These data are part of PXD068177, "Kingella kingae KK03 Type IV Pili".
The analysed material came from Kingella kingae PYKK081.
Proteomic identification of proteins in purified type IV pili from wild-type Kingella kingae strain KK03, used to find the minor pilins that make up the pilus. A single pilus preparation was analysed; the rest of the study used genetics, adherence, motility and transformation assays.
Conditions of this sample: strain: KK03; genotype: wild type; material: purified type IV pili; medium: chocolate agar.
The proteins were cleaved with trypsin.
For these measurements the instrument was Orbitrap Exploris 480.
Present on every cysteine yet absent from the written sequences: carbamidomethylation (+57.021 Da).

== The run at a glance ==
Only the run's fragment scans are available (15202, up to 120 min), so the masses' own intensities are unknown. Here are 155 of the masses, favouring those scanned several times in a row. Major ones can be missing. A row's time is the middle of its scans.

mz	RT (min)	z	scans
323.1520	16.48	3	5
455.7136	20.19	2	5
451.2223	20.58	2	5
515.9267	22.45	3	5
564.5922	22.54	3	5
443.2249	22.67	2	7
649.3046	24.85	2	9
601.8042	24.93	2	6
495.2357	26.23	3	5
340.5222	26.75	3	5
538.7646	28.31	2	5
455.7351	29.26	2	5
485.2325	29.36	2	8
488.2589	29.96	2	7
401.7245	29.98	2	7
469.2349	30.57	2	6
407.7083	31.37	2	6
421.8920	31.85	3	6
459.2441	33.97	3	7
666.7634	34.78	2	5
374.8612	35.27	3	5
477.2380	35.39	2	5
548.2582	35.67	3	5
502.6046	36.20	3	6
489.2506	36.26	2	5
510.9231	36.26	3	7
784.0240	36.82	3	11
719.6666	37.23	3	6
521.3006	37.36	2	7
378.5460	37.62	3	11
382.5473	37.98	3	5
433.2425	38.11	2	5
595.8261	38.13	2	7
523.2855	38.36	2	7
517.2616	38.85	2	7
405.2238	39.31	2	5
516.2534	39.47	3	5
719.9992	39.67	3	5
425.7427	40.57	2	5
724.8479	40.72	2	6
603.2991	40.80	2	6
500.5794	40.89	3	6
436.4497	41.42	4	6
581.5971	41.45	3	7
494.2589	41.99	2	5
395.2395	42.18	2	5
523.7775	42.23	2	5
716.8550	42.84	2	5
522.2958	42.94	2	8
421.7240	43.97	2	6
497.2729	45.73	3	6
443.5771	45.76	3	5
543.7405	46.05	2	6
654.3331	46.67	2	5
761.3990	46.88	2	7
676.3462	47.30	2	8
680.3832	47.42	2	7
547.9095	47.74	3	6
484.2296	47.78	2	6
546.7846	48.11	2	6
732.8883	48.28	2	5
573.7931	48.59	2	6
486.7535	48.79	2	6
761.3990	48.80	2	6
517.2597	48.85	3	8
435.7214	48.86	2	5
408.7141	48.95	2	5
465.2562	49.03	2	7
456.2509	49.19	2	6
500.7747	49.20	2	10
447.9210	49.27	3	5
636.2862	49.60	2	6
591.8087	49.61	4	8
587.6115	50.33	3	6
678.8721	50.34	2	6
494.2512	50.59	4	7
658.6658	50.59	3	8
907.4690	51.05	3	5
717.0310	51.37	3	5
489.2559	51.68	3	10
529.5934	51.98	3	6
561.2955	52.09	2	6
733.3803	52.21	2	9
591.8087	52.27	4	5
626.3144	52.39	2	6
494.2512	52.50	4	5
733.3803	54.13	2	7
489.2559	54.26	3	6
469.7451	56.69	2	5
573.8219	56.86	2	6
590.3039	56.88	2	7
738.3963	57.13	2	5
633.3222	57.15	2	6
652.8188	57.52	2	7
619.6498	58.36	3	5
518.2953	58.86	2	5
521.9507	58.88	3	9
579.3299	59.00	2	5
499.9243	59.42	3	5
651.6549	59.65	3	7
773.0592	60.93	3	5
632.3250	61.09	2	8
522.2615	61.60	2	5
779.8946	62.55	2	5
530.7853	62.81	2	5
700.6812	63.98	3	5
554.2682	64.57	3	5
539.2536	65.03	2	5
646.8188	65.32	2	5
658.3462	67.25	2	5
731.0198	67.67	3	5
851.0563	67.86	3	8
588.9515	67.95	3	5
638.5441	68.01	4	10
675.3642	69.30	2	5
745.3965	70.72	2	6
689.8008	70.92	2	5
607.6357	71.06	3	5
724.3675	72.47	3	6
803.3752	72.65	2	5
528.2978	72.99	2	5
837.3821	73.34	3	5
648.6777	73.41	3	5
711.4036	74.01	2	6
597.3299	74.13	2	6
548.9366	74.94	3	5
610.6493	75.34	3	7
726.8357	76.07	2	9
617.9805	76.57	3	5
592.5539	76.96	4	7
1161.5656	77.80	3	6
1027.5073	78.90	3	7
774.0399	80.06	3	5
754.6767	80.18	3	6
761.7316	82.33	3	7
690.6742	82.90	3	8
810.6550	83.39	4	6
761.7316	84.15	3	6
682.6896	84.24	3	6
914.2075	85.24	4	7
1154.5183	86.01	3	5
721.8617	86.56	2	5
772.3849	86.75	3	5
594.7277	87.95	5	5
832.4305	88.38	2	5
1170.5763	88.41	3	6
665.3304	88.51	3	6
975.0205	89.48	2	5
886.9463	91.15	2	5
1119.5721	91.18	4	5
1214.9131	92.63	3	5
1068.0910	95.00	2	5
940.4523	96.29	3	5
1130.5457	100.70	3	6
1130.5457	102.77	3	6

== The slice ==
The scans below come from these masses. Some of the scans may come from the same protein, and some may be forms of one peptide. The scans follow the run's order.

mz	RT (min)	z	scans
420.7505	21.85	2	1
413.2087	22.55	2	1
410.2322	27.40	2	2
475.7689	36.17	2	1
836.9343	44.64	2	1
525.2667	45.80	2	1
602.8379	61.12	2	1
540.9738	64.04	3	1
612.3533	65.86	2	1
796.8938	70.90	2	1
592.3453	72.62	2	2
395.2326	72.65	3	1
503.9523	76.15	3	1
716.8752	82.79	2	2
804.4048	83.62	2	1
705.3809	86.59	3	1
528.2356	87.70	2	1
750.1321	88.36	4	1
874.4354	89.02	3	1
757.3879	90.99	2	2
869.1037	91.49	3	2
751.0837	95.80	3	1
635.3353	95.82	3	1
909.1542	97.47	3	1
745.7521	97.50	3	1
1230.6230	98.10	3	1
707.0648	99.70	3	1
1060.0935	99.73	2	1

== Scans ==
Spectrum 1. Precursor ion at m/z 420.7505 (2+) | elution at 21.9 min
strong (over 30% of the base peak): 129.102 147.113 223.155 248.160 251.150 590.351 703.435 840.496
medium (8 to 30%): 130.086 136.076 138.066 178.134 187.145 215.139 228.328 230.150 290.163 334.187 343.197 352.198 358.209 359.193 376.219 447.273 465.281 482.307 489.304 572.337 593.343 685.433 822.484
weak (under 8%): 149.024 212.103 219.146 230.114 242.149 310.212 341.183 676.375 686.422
Identified fragments: y1 (147.113) | y2 (248.160) | y3 (376.219) | y4 (489.304) | y5 (590.351) | y6 (703.435) | b2 (251.150) | b3 (352.198) | b4 (465.281) | b5 (593.343) | y1-H2O (129.102) | y1-NH3 (130.086) | y2-H2O (230.150) | y3-H2O (358.209) | y3-NH3 (359.193) | y5-H2O (572.337) | b3-H2O (334.187) | b4-H2O (447.273) | b6-H2O (676.375) | a2 (223.155) | precursor (840.496) | int LT-CO (187.145) | int QT-H2O (212.103) | int LT (215.139) | int QT (230.114) | int IQ (242.149) | int TIQ (343.197)
Top candidate: HLTIQTK
Posterior probability: 99%
Protein: Small ribosomal subunit protein bS6 (rpsF, A0AAX2J610)

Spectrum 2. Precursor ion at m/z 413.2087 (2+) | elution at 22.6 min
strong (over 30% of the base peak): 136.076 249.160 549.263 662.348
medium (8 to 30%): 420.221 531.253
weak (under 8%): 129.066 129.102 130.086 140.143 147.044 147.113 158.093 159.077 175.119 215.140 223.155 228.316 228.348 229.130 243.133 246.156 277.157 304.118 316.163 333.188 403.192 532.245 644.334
Identified fragments: y1 (175.119) | y2 (246.156) | y3 (333.188) | y4 (420.221) | y5 (549.263) | y6 (662.348) | b2 (277.157) | y1-NH3 (158.093) | y2-NH3 (229.130) | y3-NH3 (316.163) | y4-NH3 (403.192) | y5-H2O (531.253) | y6-H2O (644.334) | a2 (249.160) | int SA (159.077) | int LE-CO (215.140) | int LE (243.133) | immonium Y (136.076)
Top candidate: YLESSAR
Posterior probability: 99%
Protein: ATP synthase subunit c (atpE, A0AAX2J2X2)

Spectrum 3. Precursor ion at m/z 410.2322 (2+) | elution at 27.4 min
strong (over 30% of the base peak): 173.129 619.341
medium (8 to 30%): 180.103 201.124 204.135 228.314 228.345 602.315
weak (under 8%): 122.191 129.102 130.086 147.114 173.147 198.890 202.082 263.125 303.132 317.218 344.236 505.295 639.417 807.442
Identified fragments: y1 (147.114) | y2 (204.135) | y3 (317.218) | y5 (505.295) | y6 (619.341) | b2 (201.124) | y1-H2O (129.102) | y1-NH3 (130.086) | y6-NH3 (602.315) | a2 (173.129) | int NS (202.082) | int NST (303.132)
Top candidate: SLNSTIGK
Posterior probability: 99%
Protein: TraB family (NCTC10529_00785, A0AAX2J2S2)

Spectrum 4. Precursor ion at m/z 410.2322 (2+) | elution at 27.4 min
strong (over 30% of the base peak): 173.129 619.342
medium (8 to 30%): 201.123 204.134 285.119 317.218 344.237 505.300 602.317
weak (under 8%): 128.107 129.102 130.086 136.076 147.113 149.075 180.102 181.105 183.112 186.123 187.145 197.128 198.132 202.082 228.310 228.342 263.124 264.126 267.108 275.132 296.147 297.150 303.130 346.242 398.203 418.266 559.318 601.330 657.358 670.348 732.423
Same precursor as scan 3 and at about the same time. The peaks in common include scan 3's b2, y1, y2, y3, y5 and y6.
Identified fragments: y1 (147.113) | y2 (204.134) | y3 (317.218) | y4 (418.266) | y5 (505.300) | y6 (619.342) | y7 (732.423) | b2 (201.123) | y1-H2O (129.102) | y1-NH3 (130.086) | y2-H2O (186.123) | y6-H2O (601.330) | y6-NH3 (602.317) | b2-H2O (183.112) | a2 (173.129) | int NS (202.082) | int NST-H2O (285.119) | int NST (303.130)
Top candidate: SLNSTIGK
Posterior probability: 99%
Protein: TraB family (NCTC10529_00785, A0AAX2J2S2)

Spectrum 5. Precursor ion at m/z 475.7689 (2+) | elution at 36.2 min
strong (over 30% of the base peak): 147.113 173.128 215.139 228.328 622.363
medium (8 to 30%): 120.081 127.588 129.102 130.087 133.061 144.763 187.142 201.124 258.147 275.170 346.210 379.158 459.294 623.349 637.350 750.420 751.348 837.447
Identified fragments: y1 (147.113) | y2 (275.170) | y3 (346.210) | y4 (459.294) | y5 (622.363) | y6 (750.420) | y7 (837.447) | b2 (201.124) | y1-H2O (129.102) | y1-NH3 (130.087) | y2-NH3 (258.147) | a2 (173.128)
Top candidate: LSQYLAQK
Posterior probability: 99%
Protein: TraB family (NCTC10529_00785, A0AAX2J2S2)

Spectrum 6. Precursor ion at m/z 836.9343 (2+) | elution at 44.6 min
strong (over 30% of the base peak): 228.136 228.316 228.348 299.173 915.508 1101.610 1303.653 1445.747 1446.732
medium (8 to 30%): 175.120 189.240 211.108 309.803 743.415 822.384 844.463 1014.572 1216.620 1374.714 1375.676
Identified fragments: y1 (175.120) | y7 (743.415) | y8 (844.463) | y9 (915.508) | y10 (1014.572) | y11 (1101.610) | y12 (1216.620) | y13 (1303.653) | y14 (1374.714) | y15 (1445.747) | b2 (228.136) | b3 (299.173) | b2-NH3 (211.108)
Top candidate: VQAASDSVATAQVQAAR
Posterior probability: 99%
Protein: TraB family (NCTC10529_00785, A0AAX2J2S2)

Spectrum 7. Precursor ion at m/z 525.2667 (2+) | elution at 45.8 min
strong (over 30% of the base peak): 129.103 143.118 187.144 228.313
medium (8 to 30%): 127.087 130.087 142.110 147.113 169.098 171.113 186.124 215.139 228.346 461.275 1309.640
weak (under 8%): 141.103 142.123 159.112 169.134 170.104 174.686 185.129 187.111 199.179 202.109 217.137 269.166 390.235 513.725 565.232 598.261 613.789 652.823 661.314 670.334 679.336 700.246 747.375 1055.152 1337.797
Identified fragments: -
Top candidate: no confident match

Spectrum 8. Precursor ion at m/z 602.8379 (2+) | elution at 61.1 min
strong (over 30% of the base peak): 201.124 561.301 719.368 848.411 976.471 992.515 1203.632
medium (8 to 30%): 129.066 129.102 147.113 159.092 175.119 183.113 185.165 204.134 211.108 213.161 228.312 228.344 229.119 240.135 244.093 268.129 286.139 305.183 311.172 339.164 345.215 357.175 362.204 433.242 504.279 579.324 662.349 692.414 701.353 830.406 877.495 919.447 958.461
Identified fragments: y1 (175.119) | y4 (579.324) | y5 (692.414) | y7 (877.495) | y8 (992.515) | b2 (213.161) | a2 (185.165)
Top candidate: IVDGQILYQR
Posterior probability: 99%
Protein: TraB family (NCTC10529_00785, A0AAX2J2S2)

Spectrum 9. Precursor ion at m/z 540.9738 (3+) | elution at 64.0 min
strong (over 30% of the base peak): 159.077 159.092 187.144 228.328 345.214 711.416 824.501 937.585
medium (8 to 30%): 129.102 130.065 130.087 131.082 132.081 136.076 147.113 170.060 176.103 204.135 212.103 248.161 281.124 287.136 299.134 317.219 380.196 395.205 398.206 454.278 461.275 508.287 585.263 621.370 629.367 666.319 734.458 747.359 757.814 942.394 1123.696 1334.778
Identified fragments: y1 (147.113) | y2 (204.135) | y3 (317.219) | y4 (454.278) | y7 (711.416) | y8 (824.501) | y9 (937.585) | y11 (1123.696) | y13 (1334.778) | b2 (159.077) | b3 (287.136) | b6 (585.263) | y1-H2O (129.102) | y1-NH3 (130.087) | b7-H2O (666.319) | a2 (131.082) | int PN (212.103) | int PNS-H2O (281.124) | int PNS (299.134) | int GTVH (395.205) | int PNSV (398.206)
Top candidate: TGQPNSVLIGTVHIGK
Posterior probability: 99%
Protein: TraB family (NCTC10529_00785, A0AAX2J2S2)

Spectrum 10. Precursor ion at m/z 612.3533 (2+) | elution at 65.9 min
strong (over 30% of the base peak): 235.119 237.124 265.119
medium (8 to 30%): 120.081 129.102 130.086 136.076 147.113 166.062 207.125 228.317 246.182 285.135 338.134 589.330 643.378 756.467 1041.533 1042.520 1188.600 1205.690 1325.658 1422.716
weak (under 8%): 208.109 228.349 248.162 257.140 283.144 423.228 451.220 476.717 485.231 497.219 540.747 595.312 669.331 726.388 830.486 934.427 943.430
Identified fragments: y1 (147.113) | y2 (248.162) | y6 (643.378) | y7 (756.467) | y1-H2O (129.102) | y1-NH3 (130.086) | b2-H2O (208.109) | b3-NH3 (338.134) | b4-NH3 (451.220) | b8-H2O (830.486)
Top candidate: QPELIGPLQTK
Posterior probability: 90%
Protein: ATP synthase subunit c (atpE, A0AAX2J2X2)

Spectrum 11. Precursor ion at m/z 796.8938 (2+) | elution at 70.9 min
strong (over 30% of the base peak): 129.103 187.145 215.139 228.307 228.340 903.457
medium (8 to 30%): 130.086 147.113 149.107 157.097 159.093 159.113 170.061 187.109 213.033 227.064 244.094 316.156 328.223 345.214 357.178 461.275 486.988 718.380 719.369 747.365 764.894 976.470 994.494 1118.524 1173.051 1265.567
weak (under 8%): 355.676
Identified fragments: -
Top candidate: none found

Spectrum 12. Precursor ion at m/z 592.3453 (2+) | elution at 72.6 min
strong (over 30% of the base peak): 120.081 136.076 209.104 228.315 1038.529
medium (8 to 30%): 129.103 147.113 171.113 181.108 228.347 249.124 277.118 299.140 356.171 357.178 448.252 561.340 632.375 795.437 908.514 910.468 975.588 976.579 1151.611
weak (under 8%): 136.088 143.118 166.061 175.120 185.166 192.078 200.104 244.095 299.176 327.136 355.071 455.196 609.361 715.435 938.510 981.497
Identified fragments: y1 (147.113) | y6 (715.435) | y8 (975.588) | b2 (209.104) | b3 (356.171) | b8 (938.510) | y1-H2O (129.103) | a2 (181.108) | immonium F (120.081)
Top candidate: AHFILENLVK
Posterior probability: 99%
Protein: Pyruvate dehydrogenase E1 component (aceE, A0AAX2J4T9)

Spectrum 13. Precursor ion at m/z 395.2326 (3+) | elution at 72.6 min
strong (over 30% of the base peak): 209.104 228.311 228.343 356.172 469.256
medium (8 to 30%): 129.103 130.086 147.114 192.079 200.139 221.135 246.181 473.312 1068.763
Same neutral mass as scan 12, at another charge and at about the same time. The peaks in common include scan 12's b2, b3 and y1.
Identified fragments: y1 (147.114) | y2 (246.181) | y4 (473.312) | b2 (209.104) | b3 (356.172) | b4 (469.256) | y1-H2O (129.103) | y1-NH3 (130.086)
Top candidate: AHFILENLVK
Posterior probability: 99%
Protein: Pyruvate dehydrogenase E1 component (aceE, A0AAX2J4T9)

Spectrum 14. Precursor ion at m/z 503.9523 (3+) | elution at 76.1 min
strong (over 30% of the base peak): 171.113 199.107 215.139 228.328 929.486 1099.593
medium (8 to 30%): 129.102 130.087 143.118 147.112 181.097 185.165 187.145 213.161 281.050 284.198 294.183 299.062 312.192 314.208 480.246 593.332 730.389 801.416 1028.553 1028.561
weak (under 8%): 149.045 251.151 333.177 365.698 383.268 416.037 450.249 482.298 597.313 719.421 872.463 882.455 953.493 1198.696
Identified fragments: y1 (147.112) | y3 (333.177) | y4 (480.246) | y5 (593.332) | y6 (730.389) | y6(2+) (365.698) | y8 (872.463) | y9 (929.486) | y10 (1028.553) | y11 (1099.593) | b2 (199.107) | b3 (312.192) | b5 (482.298) | y1-H2O (129.102) | y1-NH3 (130.087) | b2-H2O (181.097) | b3-H2O (294.183) | a2 (171.113) | a3 (284.198) | int LV-CO (185.165) | int TL-CO (187.145) | int LV (213.161) | int TL (215.139) | int HL (251.151) | int TLV (314.208) | int LVAV (383.268)
Top candidate: PTLVAVGAAHLFGEK
Posterior probability: 99%
Protein: TraB family (NCTC10529_00785, A0AAX2J2S2)

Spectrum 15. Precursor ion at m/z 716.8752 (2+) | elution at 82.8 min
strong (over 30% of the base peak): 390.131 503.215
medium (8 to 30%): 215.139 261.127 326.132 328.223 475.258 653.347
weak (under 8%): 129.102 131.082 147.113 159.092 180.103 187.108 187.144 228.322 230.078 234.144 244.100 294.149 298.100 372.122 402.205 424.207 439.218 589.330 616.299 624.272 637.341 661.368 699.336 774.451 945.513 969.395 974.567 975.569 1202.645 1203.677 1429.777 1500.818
Identified fragments: y1 (147.113) | y2 (234.144) | y5 (661.368) | y6 (774.451) | y8 (974.567) | y10 (1203.677) | b2 (230.078) | y1-H2O (129.102) | immonium W (159.092)
Top candidate: DNTQSLIWQISK
Posterior probability: 90%
Protein: TraB family (NCTC10529_00785, A0AAX2J2S2)

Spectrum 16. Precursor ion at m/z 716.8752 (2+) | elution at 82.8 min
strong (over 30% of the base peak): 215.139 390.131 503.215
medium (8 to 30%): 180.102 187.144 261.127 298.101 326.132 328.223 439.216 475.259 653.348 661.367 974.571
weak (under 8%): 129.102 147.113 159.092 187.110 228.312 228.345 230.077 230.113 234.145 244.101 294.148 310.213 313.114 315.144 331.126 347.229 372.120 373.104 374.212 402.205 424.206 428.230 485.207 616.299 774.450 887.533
Same precursor as scan 15 and at about the same time. Recurring here: that scan's b2, y1, y2, y5, y6 and y8.
Identified fragments: y1 (147.113) | y2 (234.145) | y3 (347.229) | y5 (661.367) | y6 (774.450) | y7 (887.533) | y8 (974.571) | b2 (230.077) | b3 (331.126) | y1-H2O (129.102) | b3-H2O (313.114) | immonium W (159.092)
Top candidate: DNTQSLIWQISK
Posterior probability: 90%
Protein: TraB family (NCTC10529_00785, A0AAX2J2S2)

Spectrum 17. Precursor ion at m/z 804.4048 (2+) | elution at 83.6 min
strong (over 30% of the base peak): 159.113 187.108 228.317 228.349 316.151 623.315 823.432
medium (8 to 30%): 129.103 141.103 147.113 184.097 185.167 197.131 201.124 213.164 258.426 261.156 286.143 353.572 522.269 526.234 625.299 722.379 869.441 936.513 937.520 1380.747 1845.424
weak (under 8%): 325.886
Identified fragments: -
Top candidate: unknown

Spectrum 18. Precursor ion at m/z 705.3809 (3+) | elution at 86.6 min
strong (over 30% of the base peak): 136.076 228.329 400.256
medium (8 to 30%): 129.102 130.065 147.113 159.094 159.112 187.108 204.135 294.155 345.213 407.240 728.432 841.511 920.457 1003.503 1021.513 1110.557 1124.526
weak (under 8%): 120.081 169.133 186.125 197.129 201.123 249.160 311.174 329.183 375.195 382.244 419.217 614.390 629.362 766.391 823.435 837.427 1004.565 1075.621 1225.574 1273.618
Identified fragments: y1 (147.113) | y2 (204.135) | y4 (400.256) | y6 (614.390) | y7 (728.432) | y8 (841.511) | y10 (1075.621) | b3 (294.155) | b4 (407.240) | b7 (766.391) | b8 (837.427) | b8(2+) (419.217) | b11 (1110.557) | b12 (1273.618) | y2-H2O (186.125) | y2-NH3 (187.108) | y4-H2O (382.244) | b9-H2O (920.457) | b10-H2O (1021.513) | a2 (129.102) | int PV-CO (169.133) | int PV (197.129) | int LNT-H2O (311.174) | int LNT (329.183) | immonium F (120.081) | immonium Y (136.076)
Top candidate: GVHLPFDATTAYLNTIPVGK
Posterior probability: 99%
Protein: Pyruvate dehydrogenase E1 component (aceE, A0AAX2J4T9)

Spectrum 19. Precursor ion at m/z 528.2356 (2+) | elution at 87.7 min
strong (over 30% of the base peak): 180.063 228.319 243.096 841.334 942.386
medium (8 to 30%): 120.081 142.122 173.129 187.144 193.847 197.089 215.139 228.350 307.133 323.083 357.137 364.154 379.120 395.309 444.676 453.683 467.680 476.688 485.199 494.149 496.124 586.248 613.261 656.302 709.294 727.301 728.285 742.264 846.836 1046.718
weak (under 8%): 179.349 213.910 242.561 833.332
Identified fragments: -
Top candidate: no reliable match

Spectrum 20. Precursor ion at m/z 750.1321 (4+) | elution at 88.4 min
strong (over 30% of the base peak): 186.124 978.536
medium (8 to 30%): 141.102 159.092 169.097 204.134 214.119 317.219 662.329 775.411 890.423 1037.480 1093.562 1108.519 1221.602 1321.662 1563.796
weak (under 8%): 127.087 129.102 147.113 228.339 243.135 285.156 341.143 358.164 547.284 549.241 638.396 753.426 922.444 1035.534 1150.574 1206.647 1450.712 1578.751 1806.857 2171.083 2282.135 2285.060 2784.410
Identified fragments: y1 (147.113) | y2 (204.134) | y3 (317.219) | y6 (638.396) | y7 (753.426) | y9 (978.536) | y10 (1093.562) | y10(2+) (547.284) | y11 (1206.647) | y12 (1321.662) | y13 (1450.712) | y14 (1563.796) | y21 (2171.083) | y26 (2784.410) | b2 (214.119) | b3 (285.156) | y1-H2O (129.102) | y22-NH3 (2282.135) | a2 (186.124) | int LE (243.135) | int DPQ (341.143) | int PQDHA (549.241) | int PQDHAI (662.329) | immonium W (159.092)
Top candidate: NVADLWQASHGAAILEDIDPQDHAIIGK
Posterior probability: 99%
Protein: TraB family (NCTC10529_00785, A0AAX2J2S2)

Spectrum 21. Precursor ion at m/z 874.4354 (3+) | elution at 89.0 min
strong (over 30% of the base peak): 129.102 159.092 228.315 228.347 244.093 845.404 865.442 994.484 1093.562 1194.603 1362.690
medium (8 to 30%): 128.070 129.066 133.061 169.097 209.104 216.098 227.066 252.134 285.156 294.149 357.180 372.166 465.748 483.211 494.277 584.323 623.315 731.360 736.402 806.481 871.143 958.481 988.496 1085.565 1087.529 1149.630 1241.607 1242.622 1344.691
Identified fragments: y4 (494.277) | y5 (623.315) | y6 (736.402) | y7 (865.442) | y8 (994.484) | y9 (1093.562) | y10 (1194.603) | y12 (1362.690) | b2 (209.104) | b3 (372.166) | b5 (584.323) | b6 (731.360) | b7 (845.404) | b8 (958.481) | b9 (1087.529) | y12-H2O (1344.691) | b6-H2O(2+) (357.180) | b11-H2O (1241.607) | int PA (169.097)
Top candidate: AHYVLM[+15.9949]NIEATPATVEELETAFR
Posterior probability: 99%
Protein: Small ribosomal subunit protein bS6 (rpsF, A0AAX2J610)

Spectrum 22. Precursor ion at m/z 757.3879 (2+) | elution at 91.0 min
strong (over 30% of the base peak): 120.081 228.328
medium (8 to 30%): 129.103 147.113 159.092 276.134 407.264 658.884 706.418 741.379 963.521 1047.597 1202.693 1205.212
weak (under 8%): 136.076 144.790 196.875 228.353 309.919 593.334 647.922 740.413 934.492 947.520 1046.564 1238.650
Identified fragments: y1 (147.113) | y3 (407.264) | y5 (593.334) | y6 (706.418) | y8 (963.521) | y10 (1238.650) | b3 (276.134) | y1-H2O (129.103) | immonium F (120.081)
Top candidate: GAFFQQELGEFLK
Posterior probability: 99%
Protein: Membrane-bound lytic murein transglycosylase B (mltB, A0AAX2J457)

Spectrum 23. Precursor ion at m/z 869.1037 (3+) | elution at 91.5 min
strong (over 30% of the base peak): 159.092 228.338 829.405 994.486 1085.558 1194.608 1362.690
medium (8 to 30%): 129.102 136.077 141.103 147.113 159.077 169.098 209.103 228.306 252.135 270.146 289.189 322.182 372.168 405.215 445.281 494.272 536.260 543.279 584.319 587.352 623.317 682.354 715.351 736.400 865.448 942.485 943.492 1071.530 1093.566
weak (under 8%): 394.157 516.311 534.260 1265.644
Against scan 21, this peptide measures about 16.00 Da lighter. Recurring here: scan 21's y4, y5, y6, y7, y8, y9, y10 and y12. Shifted by that mass: scan 21's b6 to 715.351, b7 to 829.405, b8 to 942.485, b9 to 1071.530.
Identified fragments: y4 (494.272) | y5 (623.317) | y6 (736.400) | y7 (865.448) | y8 (994.486) | y9 (1093.566) | y10 (1194.608) | y11 (1265.644) | y12 (1362.690) | b2 (209.103) | b3 (372.168) | b5 (584.319) | b6 (715.351) | b7 (829.405) | b8 (942.485) | b9 (1071.530) | b9(2+) (536.260) | int PA-CO (141.103) | int PA (169.098) | int ATP-H2O (252.135) | int ATP (270.146) | immonium Y (136.077) | b8 iso1 (943.492)
Top candidate: AHYVLMNIEATPATVEELETAFR
Posterior probability: 99%
Protein: Small ribosomal subunit protein bS6 (rpsF, A0AAX2J610)

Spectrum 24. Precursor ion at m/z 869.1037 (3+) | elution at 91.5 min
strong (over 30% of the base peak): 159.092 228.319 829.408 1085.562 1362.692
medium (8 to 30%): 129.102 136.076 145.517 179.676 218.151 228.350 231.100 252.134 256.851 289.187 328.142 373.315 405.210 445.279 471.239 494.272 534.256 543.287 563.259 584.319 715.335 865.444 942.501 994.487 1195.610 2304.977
Same precursor as scan 23 and at about the same time. The peaks in common include scan 23's b5, b7, b8, y4, y7, y8 and y12.
Identified fragments: y4 (494.272) | y7 (865.444) | y8 (994.487) | y12 (1362.692) | b4 (471.239) | b5 (584.319) | b7 (829.408) | b8 (942.501) | immonium Y (136.076)
Top candidate: AHYVLMNIEATPATVEELETAFR
Posterior probability: 90%
Protein: Small ribosomal subunit protein bS6 (rpsF, A0AAX2J610)

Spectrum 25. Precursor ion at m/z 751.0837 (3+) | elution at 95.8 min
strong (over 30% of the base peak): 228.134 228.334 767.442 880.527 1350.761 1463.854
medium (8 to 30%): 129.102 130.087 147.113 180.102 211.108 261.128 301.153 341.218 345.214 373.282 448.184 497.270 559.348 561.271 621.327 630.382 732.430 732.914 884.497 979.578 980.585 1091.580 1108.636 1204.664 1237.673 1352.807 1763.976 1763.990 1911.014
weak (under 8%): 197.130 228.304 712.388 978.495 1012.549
Identified fragments: y1 (147.113) | y3 (373.282) | y5 (559.348) | y6 (630.382) | y7 (767.442) | y8 (880.527) | y10 (1108.636) | y11 (1237.673) | y12 (1350.761) | y13 (1463.854) | y13(2+) (732.430) | y17 (1763.990) | y18 (1911.014) | y19(2+) (1012.549) | b2 (228.134) | b3 (341.218) | y1-H2O (129.102) | y1-NH3 (130.087) | b2-NH3 (211.108) | int LM[+15.9949] (261.128) | int GSGV (301.153)
Top candidate: VQLM[+15.9949]GSGVILEEVIHAADLLK
Posterior probability: 99%
Protein: Pyruvate dehydrogenase E1 component (aceE, A0AAX2J4T9)

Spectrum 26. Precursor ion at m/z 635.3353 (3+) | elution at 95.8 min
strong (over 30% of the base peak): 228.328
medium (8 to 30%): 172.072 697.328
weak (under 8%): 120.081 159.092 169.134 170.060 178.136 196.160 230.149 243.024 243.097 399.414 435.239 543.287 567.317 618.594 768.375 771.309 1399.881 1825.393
Identified fragments: y3 (435.239) | y5 (697.328) | y6 (768.375) | b2 (172.072) | immonium F (120.081)
Top candidate: GNIPVADALATLAFDYPR
Posterior probability: 60%
Protein: Membrane-bound lytic murein transglycosylase B (mltB, A0AAX2J457), if the peptide is right

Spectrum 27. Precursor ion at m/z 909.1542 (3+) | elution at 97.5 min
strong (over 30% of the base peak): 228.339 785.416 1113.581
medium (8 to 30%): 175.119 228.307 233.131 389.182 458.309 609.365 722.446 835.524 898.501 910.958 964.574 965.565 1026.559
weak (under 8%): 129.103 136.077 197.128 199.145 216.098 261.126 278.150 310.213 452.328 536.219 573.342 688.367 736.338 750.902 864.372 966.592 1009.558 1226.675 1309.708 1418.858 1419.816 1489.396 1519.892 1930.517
Identified fragments: y1 (175.119) | y4 (458.309) | y5 (573.342) | y6 (688.367) | y7 (785.416) | y8 (898.501) | y9 (1026.559) | y10 (1113.581) | y11 (1226.675) | b2 (197.128) | b3 (310.213) | b6 (609.365) | b7 (722.446) | b8 (835.524) | b9 (964.574) | y12-CH4SO (1309.708) | int SQ (216.098) | int PY-CO (233.131) | int PY (261.126) | int PYQ (389.182) | int PYQM[+15.9949] (536.219) | int PYQM[+15.9949]LS (736.338) | immonium Y (136.077)
Top candidate: PVLGLELLEPYQM[+15.9949]LSQLPDDVAIR
Posterior probability: 98%
Protein: TraB family (NCTC10529_00785, A0AAX2J2S2)

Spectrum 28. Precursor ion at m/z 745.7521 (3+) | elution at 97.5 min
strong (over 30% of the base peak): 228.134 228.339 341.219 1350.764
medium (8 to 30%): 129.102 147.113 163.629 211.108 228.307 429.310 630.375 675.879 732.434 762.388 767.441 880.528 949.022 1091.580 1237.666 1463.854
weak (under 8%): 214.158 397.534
Against scan 25, this peptide measures about 15.99 Da lighter. Shared peaks include scan 25's b3, y1, y7, y8, y11, y12, y13 and y13(2+).
Identified fragments: y1 (147.113) | y7 (767.441) | y8 (880.528) | y11 (1237.666) | y12 (1350.764) | y12(2+) (675.879) | y13 (1463.854) | y13(2+) (732.434) | b2 (228.134) | b3 (341.219) | y1-H2O (129.102) | b2-NH3 (211.108)
Top candidate: VQLMGSGVILEEVIHAADLLK
Posterior probability: 90%
Protein: Pyruvate dehydrogenase E1 component (aceE, A0AAX2J4T9)

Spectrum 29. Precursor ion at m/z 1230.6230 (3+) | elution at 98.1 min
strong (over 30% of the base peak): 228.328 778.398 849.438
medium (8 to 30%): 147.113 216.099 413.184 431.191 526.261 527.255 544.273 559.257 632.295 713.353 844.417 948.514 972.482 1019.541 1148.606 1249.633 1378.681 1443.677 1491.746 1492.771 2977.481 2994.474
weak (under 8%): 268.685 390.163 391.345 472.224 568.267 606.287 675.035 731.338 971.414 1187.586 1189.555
Identified fragments: y1 (147.113) | y6 (778.398) | y7 (849.438) | y8 (948.514) | y9 (1019.541) | y11 (1249.633) | y12 (1378.681) | y13 (1491.746) | b2 (216.099) | b4 (431.191) | b5 (544.273) | b4-H2O (413.184) | b5-H2O (526.261) | b5-NH3 (527.255) | int PADFQ (559.257) | int PEYLE (632.295)
Top candidate: TNSQLPADFQTALQQSQQLVLETEAVAPEYLEK
Posterior probability: 90%
Protein: TraB family (NCTC10529_00785, A0AAX2J2S2)

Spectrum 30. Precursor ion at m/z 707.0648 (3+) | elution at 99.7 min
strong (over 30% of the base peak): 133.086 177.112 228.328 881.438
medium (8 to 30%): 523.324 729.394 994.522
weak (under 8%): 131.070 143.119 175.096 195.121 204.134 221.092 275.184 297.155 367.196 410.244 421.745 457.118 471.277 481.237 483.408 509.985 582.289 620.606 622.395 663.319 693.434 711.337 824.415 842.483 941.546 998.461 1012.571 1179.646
Identified fragments: y2 (204.134) | y3 (367.196) | y4 (481.237) | y5 (582.289) | y6 (711.337) | y7 (824.415) | y8 (881.438) | y9 (994.522) | b2 (221.092) | b7 (729.394) | b8 (842.483) | b9 (941.546) | int PAQ (297.155) | int PAQLI (523.324) | int PAQLIV (622.395)
Top candidate: YGVPAQLIVAILGIETNYGK
Posterior probability: 99%
Protein: Membrane-bound lytic murein transglycosylase B (mltB, A0AAX2J457)

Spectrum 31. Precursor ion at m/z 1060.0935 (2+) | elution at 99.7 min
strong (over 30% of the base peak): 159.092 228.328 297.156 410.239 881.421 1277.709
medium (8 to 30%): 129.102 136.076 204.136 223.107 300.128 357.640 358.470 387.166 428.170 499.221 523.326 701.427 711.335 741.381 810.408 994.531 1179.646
The same neutral mass as scan 30, in a different charge state and at about the same time. Recurring here: that scan's y2, y6, y8 and y9.
Identified fragments: y2 (204.136) | y6 (711.335) | y8 (881.421) | y9 (994.531) | y12 (1277.709) | y1-H2O (129.102) | int PAQ (297.156) | int PAQL (410.239) | int PAQLI (523.326) | immonium Y (136.076)
Top candidate: YGVPAQLIVAILGIETNYGK
Posterior probability: 90%
Protein: Membrane-bound lytic murein transglycosylase B (mltB, A0AAX2J457)

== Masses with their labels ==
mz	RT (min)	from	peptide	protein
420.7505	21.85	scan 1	HLTIQTK	rpsF
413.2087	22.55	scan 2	YLESSAR	atpE
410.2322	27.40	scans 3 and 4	SLNSTIGK	TraB family (A0AAX2J2S2)
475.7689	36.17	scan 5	LSQYLAQK	TraB family (A0AAX2J2S2)
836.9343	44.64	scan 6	VQAASDSVATAQVQAAR	TraB family (A0AAX2J2S2)
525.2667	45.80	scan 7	unassigned	-
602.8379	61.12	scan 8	IVDGQILYQR	TraB family (A0AAX2J2S2)
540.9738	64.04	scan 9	TGQPNSVLIGTVHIGK	TraB family (A0AAX2J2S2)
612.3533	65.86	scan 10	QPELIGPLQTK	atpE
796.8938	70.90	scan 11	unassigned	-
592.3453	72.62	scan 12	AHFILENLVK	aceE
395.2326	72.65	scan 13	AHFILENLVK	aceE
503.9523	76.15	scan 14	PTLVAVGAAHLFGEK	TraB family (A0AAX2J2S2)
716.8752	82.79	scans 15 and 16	DNTQSLIWQISK	TraB family (A0AAX2J2S2)
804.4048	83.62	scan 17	unassigned	-
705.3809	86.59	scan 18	GVHLPFDATTAYLNTIPVGK	aceE
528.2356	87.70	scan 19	unassigned	-
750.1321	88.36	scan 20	NVADLWQASHGAAILEDIDPQDHAIIGK	TraB family (A0AAX2J2S2)
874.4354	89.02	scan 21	AHYVLM[+15.9949]NIEATPATVEELETAFR	rpsF
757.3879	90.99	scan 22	GAFFQQELGEFLK	mltB
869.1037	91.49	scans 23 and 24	AHYVLMNIEATPATVEELETAFR	rpsF
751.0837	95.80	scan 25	VQLM[+15.9949]GSGVILEEVIHAADLLK	aceE
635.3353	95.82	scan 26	GNIPVADALATLAFDYPR (uncertain)	mltB, if the peptide is right
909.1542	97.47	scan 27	PVLGLELLEPYQM[+15.9949]LSQLPDDVAIR	TraB family (A0AAX2J2S2)
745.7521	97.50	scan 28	VQLMGSGVILEEVIHAADLLK	aceE
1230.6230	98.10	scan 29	TNSQLPADFQTALQQSQQLVLETEAVAPEYLEK	TraB family (A0AAX2J2S2)
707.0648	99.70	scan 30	YGVPAQLIVAILGIETNYGK	mltB
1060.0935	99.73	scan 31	YGVPAQLIVAILGIETNYGK	mltB

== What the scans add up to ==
- Scans 1, 21, 23 and 24: 2 peptides of Small ribosomal subunit protein bS6 (rpsF, A0AAX2J610). These scans cover residues 57-79 and 87-93 of its 124 residues.
- Scans 2 and 10: 2 peptides of ATP synthase subunit c (atpE, A0AAX2J2X2). These scans cover residues 30-47 of its 78 residues.
- Scans 3, 4, 5, 6, 8, 9, 14, 15, 16, 20, 27 and 29: 10 peptides of TraB family (NCTC10529_00785, A0AAX2J2S2). These scans cover residues 28-105, 122-129, 198-221, 248-285 and 293-315 of its 333 residues.
- Scans 12, 13, 18, 25 and 28: 3 peptides of Pyruvate dehydrogenase E1 component (aceE, A0AAX2J4T9). These scans cover residues 35-44, 50-69 and 732-752 of its 896 residues.
- Scans 22, 30 and 31: 2 peptides of Membrane-bound lytic murein transglycosylase B (mltB, A0AAX2J457). These scans cover residues 152-171 and 193-205 of its 370 residues. Scan 26 may belong here too.